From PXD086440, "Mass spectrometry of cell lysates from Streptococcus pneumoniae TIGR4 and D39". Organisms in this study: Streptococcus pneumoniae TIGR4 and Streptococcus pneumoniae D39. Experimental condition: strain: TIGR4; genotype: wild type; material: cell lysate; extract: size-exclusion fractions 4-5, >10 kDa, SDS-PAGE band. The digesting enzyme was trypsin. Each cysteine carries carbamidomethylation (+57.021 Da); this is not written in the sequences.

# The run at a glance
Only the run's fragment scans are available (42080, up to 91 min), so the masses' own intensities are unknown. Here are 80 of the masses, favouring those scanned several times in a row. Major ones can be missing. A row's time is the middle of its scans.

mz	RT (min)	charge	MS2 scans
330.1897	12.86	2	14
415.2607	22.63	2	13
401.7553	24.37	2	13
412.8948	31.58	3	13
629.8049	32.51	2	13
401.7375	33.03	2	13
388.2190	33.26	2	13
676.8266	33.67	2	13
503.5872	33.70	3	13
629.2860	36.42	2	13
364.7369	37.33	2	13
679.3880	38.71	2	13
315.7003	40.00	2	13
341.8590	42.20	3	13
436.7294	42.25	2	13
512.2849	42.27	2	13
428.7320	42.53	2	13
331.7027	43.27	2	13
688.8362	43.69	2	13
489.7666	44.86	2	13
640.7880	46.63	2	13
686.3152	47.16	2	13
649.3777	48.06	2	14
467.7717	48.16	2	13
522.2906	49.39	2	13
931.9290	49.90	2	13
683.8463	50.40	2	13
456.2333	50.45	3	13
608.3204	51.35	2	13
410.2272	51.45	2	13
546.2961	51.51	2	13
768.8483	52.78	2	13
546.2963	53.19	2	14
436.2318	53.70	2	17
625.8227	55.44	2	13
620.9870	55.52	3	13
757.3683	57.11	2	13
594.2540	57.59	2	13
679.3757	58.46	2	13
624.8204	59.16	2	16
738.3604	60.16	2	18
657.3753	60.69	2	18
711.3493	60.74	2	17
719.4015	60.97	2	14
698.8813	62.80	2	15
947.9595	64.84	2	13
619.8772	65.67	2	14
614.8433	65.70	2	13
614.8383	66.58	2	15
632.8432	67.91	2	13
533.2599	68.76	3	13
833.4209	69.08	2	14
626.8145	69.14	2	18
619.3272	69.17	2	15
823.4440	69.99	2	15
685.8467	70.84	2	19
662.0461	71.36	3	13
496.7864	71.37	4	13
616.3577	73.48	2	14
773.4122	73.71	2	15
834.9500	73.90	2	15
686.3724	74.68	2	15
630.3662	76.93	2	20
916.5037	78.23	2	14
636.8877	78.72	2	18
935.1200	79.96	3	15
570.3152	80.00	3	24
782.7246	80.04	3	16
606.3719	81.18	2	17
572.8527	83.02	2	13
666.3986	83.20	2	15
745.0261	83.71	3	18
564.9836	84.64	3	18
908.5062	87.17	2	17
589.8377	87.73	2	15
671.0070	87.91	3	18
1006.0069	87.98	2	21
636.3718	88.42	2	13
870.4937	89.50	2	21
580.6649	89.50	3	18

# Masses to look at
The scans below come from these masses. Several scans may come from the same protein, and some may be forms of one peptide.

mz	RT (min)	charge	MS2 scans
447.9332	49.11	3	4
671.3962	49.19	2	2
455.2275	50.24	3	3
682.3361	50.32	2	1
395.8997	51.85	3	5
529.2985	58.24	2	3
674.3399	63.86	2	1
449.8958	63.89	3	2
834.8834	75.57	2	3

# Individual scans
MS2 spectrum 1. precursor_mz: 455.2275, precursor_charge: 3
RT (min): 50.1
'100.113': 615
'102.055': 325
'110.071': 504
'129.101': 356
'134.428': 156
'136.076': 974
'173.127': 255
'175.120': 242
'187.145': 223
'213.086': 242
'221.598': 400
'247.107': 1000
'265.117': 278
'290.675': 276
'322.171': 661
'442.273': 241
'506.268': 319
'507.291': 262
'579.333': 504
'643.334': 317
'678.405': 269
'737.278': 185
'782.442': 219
What each peak is:
102.055: a1
110.071: imm(H)
136.076: imm(Y)
175.120: y1
265.117: a2
322.171: y5^2
506.268: y4
579.333: y5-CH4SO
643.334: y5
678.405: y6-CH4SO
Best match: EYETVVHAM(ox)LR
Assignment confidence: high

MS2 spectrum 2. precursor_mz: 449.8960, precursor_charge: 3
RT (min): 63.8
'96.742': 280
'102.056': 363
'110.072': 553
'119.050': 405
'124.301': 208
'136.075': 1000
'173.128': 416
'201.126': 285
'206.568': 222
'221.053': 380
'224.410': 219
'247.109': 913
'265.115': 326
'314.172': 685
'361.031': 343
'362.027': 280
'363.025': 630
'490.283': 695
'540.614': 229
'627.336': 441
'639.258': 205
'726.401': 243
Against scan 1, the neutral mass is about 15.99 Da lighter. Shifted by that mass, divided by the ion's charge: that scan's y4 to 490.283, y5 to 627.336, y5^2 to 314.172.
What each peak is:
102.056: a1
110.072: imm(H)
136.075: imm(Y)
265.115: a2
314.172: y5^2
490.283: y4
627.336: y5
726.401: y6
Best match: EYETVVHAMLR
Assignment confidence: high

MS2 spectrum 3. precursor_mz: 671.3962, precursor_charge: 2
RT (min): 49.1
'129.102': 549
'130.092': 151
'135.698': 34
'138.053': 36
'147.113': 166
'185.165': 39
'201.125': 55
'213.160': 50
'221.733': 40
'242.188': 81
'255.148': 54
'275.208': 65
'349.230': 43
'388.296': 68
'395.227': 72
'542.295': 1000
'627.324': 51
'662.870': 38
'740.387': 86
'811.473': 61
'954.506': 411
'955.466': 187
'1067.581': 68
What each peak is:
129.102: y1-H2O
147.113: y1
275.208: y2
349.230: y6-H2O^2
388.296: y3
627.324: b5
954.506: b8
1067.581: b9
Best match: RINENLVDLKK
Assignment confidence: high

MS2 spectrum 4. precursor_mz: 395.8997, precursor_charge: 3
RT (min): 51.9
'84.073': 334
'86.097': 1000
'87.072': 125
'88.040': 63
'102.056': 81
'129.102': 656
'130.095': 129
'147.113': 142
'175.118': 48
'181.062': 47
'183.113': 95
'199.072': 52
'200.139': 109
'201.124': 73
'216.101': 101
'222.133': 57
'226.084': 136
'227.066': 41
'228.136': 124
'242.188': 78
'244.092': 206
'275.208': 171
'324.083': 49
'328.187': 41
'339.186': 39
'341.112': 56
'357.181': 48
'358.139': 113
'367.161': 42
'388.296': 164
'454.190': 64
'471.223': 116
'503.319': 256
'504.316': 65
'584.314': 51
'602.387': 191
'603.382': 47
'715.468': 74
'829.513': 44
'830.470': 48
Against scan 3, this peptide measures about 156.10 Da lighter. The peaks in common include that scan's y1, y2 and y3. Shifted by that mass: that scan's b5 to 471.223 (b4 here).
What each peak is:
86.097: imm(L/I)
88.040: imm(D)
102.056: imm(E)
129.102: y1-H2O
147.113: y1
200.139: a2
216.101: int NE-CO
226.084: int NE-H2O
228.136: b2
242.188: int LK
244.092: int NE
275.208: y2
328.187: int LVD
357.181: b3
358.139: int NEN
388.296: y3
454.190: b4-NH3
471.223: b4
503.319: y4
584.314: b5
602.387: y5
715.468: y6
829.513: y7
Best match: INENLVDLKK
Assignment confidence: very high

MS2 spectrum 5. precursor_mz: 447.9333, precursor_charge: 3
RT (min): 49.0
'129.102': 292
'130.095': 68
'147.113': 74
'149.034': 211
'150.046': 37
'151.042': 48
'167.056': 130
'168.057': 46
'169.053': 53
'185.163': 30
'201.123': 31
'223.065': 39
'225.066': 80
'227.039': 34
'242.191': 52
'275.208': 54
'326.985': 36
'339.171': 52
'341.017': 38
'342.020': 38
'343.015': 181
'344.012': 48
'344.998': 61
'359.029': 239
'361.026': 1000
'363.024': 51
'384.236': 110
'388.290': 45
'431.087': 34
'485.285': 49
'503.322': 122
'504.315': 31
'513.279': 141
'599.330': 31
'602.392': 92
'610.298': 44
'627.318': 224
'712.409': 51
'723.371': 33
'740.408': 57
Same neutral mass as scan 3, in a different charge state and at about the same time. Shared peaks include that scan's b5, y1, y2 and y3.
What each peak is:
129.102: y1-H2O
147.113: y1
275.208: y2
384.236: b3
388.290: y3
485.285: a4
503.322: y4
513.279: b4
599.330: a5
602.392: y5
610.298: b5-NH3
627.318: b5
712.409: a6
723.371: b6-NH3
740.408: b6
Best match: RINENLVDLKK
Assignment confidence: very high

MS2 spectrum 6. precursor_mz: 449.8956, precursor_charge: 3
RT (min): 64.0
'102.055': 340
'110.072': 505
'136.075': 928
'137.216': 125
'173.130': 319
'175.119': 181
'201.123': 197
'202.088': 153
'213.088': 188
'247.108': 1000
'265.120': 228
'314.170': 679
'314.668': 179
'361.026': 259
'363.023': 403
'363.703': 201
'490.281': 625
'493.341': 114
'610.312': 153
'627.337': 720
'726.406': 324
The same precursor as scan 2 and at about the same time. Recurring here: that scan's y4, y5, y5^2 and y6.
What each peak is:
102.055: a1
110.072: imm(H)
136.075: imm(Y)
173.130: int TV-CO
175.119: y1
201.123: int TV
265.120: a2
314.170: y5^2
363.703: y6^2
490.281: y4
610.312: y5-NH3
627.337: y5
726.406: y6
Best match: EYETVVHAMLR
Assignment confidence: high

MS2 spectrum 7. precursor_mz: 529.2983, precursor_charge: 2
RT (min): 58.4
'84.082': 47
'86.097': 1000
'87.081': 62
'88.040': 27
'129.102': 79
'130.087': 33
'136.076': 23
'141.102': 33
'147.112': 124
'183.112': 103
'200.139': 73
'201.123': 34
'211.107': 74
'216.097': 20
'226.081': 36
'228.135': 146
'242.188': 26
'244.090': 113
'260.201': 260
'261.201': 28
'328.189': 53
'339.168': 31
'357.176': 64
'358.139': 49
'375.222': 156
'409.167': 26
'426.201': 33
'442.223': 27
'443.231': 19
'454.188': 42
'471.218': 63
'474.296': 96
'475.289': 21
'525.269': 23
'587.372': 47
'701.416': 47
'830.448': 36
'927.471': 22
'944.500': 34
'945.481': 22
Compared with scan 4, this peptide measures about 128.10 Da lighter. Recurring here: scan 4's b2, b3, b4 and y1. Shifted by that mass: that scan's y4 to 375.222 (y3 here), y5 to 474.296 (y4 here), y6 to 587.372 (y5 here), y7 to 701.416 (y6 here).
What each peak is:
84.082: imm(K-NH3)
86.097: imm(L/I)
88.040: imm(D)
129.102: y1-H2O
130.087: y1-NH3
147.112: y1
200.139: a2
211.107: b2-NH3
216.097: int NE-CO
226.081: int NE-H2O
228.135: b2
242.188: y2-H2O
244.090: int NE
339.168: b3-H2O
357.176: b3
375.222: y3
454.188: b4-NH3
471.218: b4
474.296: y4
587.372: y5
701.416: y6
927.471: y8-NH3
944.500: y8
Best match: INENLVDLK
Assignment confidence: very high

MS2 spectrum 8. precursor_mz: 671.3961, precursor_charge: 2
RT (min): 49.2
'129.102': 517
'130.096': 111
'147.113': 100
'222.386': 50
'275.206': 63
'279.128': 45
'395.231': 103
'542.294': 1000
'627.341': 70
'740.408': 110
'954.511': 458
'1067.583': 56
Same precursor as scan 3 and at about the same time. Shared peaks include that scan's b8, b9, y1 and y2.
What each peak is:
129.102: y1-H2O
147.113: y1
275.206: y2
740.408: b6
954.511: b8
1067.583: b9
Best match: RINENLVDLKK
Assignment confidence: high

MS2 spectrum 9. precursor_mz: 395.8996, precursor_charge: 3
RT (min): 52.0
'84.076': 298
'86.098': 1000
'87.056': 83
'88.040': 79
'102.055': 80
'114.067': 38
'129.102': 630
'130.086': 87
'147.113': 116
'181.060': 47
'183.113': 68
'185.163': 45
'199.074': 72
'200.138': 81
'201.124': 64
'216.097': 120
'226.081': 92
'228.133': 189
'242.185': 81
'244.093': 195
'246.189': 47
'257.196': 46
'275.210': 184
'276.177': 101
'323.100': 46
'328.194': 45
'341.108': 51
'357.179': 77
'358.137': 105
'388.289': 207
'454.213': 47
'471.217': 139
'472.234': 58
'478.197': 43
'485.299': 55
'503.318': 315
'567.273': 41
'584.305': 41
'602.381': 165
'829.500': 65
The same precursor as scan 4 and at about the same time. Shared peaks include scan 4's b4, b5, y1, y2, y3, y4, y5 and y7.
What each peak is:
86.098: imm(L/I)
87.056: imm(N)
88.040: imm(D)
102.055: imm(E)
129.102: y1-H2O
130.086: y1-NH3
147.113: y1
200.138: a2
216.097: int NE-CO
226.081: int NE-H2O
228.133: b2
242.185: int LK
244.093: int NE
257.196: y2-H2O
275.210: y2
357.179: b3
358.137: int NEN
388.289: y3
471.217: b4
485.299: y4-H2O
503.318: y4
567.273: b5-NH3
584.305: b5
602.381: y5
829.500: y7
Best match: INENLVDLKK
Assignment confidence: very high

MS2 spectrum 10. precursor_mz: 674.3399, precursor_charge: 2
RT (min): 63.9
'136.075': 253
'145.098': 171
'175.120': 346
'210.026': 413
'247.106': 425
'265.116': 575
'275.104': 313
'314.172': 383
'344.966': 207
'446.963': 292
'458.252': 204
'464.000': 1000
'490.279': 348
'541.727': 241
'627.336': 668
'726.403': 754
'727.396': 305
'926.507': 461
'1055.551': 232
The same neutral mass as scan 6, at another charge and at about the same time. The peaks in common include that scan's y1, y4, y5, y5^2 and y6.
What each peak is:
136.075: imm(Y)
175.120: y1
265.116: a2
275.104: b2-H2O
314.172: y5^2
490.279: y4
627.336: y5
726.403: y6
926.507: y8
1055.551: y9
Best match: EYETVVHAMLR
Assignment confidence: very high

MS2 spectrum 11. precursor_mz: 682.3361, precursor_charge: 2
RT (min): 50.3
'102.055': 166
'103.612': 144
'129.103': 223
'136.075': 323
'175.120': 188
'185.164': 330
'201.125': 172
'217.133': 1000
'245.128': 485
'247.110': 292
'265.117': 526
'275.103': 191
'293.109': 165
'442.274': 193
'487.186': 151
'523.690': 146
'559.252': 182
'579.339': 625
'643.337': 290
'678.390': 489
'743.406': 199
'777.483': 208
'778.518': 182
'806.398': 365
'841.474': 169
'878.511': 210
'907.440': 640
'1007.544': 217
What each peak is:
102.055: a1
136.075: imm(Y)
175.120: y1
265.117: a2
275.103: b2-H2O
293.109: b2
442.274: y4-CH4SO
579.339: y5-CH4SO
643.337: y5
841.474: y7
Best match: EYETVVHAM(ox)LR
Assignment confidence: high

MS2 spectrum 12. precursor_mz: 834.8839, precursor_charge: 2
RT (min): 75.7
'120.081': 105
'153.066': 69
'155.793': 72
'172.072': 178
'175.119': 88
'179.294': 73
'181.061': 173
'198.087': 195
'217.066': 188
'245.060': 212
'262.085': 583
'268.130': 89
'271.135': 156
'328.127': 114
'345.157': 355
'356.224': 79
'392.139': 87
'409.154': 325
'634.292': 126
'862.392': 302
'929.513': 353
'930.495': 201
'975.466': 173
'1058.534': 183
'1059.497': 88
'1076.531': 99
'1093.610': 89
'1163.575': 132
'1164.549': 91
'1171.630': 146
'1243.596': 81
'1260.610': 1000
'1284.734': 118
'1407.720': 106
What each peak is:
120.081: imm(F)
172.072: int GN
175.119: y1
198.087: b2-CH4SO
245.060: b2-NH3
262.085: b2
345.157: b3-CH4SO
409.154: b3
862.392: y7
975.466: y8
1059.497: y9-NH3
1076.531: y9
1163.575: y10
1243.596: y11-NH3
1260.610: y11
Best match: M(ox)NFPSTLGGNWSWR
Assignment confidence: very high

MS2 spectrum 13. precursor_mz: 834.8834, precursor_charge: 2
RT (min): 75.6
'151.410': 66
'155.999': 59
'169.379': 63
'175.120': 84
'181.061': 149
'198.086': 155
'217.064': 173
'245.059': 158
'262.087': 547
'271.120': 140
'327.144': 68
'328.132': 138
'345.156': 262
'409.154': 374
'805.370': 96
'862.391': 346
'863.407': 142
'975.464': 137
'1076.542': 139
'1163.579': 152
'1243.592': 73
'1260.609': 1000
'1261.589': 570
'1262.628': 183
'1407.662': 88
Same precursor as scan 12 and at about the same time. Recurring here: scan 12's b2, b3, y1, y7, y8, y9, y10 and y11.
What each peak is:
175.120: y1
198.086: b2-CH4SO
245.059: b2-NH3
262.087: b2
345.156: b3-CH4SO
409.154: b3
805.370: y6
862.391: y7
975.464: y8
1076.542: y9
1163.579: y10
1243.592: y11-NH3
1260.609: y11
1407.662: y12
Best match: M(ox)NFPSTLGGNWSWR
Assignment confidence: very high

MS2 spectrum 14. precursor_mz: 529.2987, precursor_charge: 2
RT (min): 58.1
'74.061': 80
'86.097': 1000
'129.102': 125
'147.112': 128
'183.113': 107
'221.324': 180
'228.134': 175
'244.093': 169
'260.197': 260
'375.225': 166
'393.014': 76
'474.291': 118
Same precursor as scan 7 and at about the same time. The peaks in common include scan 7's b2, y1, y3 and y4.
What each peak is:
86.097: imm(L/I)
129.102: y1-H2O
147.112: y1
228.134: b2
244.093: int NE
260.197: y2
375.225: y3
474.291: y4
Best match: INENLVDLK
Assignment confidence: very high

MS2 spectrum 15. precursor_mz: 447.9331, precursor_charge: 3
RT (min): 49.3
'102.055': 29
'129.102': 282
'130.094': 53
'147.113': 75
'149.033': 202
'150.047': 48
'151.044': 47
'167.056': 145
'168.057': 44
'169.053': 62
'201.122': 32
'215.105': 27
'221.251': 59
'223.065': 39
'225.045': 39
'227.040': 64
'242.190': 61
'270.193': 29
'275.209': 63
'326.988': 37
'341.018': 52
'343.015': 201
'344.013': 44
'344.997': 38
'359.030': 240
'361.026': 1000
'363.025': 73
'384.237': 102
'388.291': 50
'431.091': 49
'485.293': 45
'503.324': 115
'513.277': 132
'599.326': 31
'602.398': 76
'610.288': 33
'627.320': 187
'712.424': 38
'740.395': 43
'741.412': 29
Same neutral mass as scan 8, at another charge and at about the same time. The peaks in common include scan 8's b6, y1 and y2.
What each peak is:
102.055: imm(E)
129.102: y1-H2O
147.113: y1
270.193: b2
275.209: y2
384.237: b3
388.291: y3
503.324: y4
513.277: b4
599.326: a5
602.398: y5
610.288: b5-NH3
627.320: b5
740.395: b6
Best match: RINENLVDLKK
Assignment confidence: very high

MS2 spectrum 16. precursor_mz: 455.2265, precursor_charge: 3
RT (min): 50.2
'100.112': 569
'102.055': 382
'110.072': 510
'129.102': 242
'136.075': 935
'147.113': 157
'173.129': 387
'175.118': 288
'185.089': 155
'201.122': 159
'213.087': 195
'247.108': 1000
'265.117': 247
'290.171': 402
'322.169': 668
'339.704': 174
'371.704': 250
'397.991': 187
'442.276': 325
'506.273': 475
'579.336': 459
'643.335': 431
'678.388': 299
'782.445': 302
Same precursor as scan 1 and at about the same time. Recurring here: scan 1's y1, y4, y5 and y5^2.
What each peak is:
102.055: a1
110.072: imm(H)
136.075: imm(Y)
173.129: int TV-CO
175.118: y1
201.122: int TV
265.117: a2
290.171: y5-CH4SO^2
322.169: y5^2
339.704: y6-CH4SO^2
371.704: y6^2
442.276: y4-CH4SO
506.273: y4
579.336: y5-CH4SO
643.335: y5
Best match: EYETVVHAM(ox)LR
Assignment confidence: high

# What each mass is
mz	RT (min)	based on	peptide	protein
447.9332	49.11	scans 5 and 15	RINENLVDLKK	malQ
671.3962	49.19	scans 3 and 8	RINENLVDLKK	malQ
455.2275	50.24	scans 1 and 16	EYETVVHAM(ox)LR	malQ
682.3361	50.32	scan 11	EYETVVHAM(ox)LR	malQ
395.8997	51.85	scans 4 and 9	INENLVDLKK	malQ
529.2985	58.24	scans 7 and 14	INENLVDLK	malQ
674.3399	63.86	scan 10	EYETVVHAMLR	malQ
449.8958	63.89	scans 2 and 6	EYETVVHAMLR	malQ
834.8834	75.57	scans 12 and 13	M(ox)NFPSTLGGNWSWR	malQ

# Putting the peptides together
- Scans 1, 2, 3, 4, 5, 6, 7, 8, 9, 10, 11, 12, 13, 14, 15 and 16: 5 peptides of 4-alpha-glucanotransferase (malQ, P0A3Q0). These scans cover residues 423-433, 459-472 and 495-505 of its 505 residues.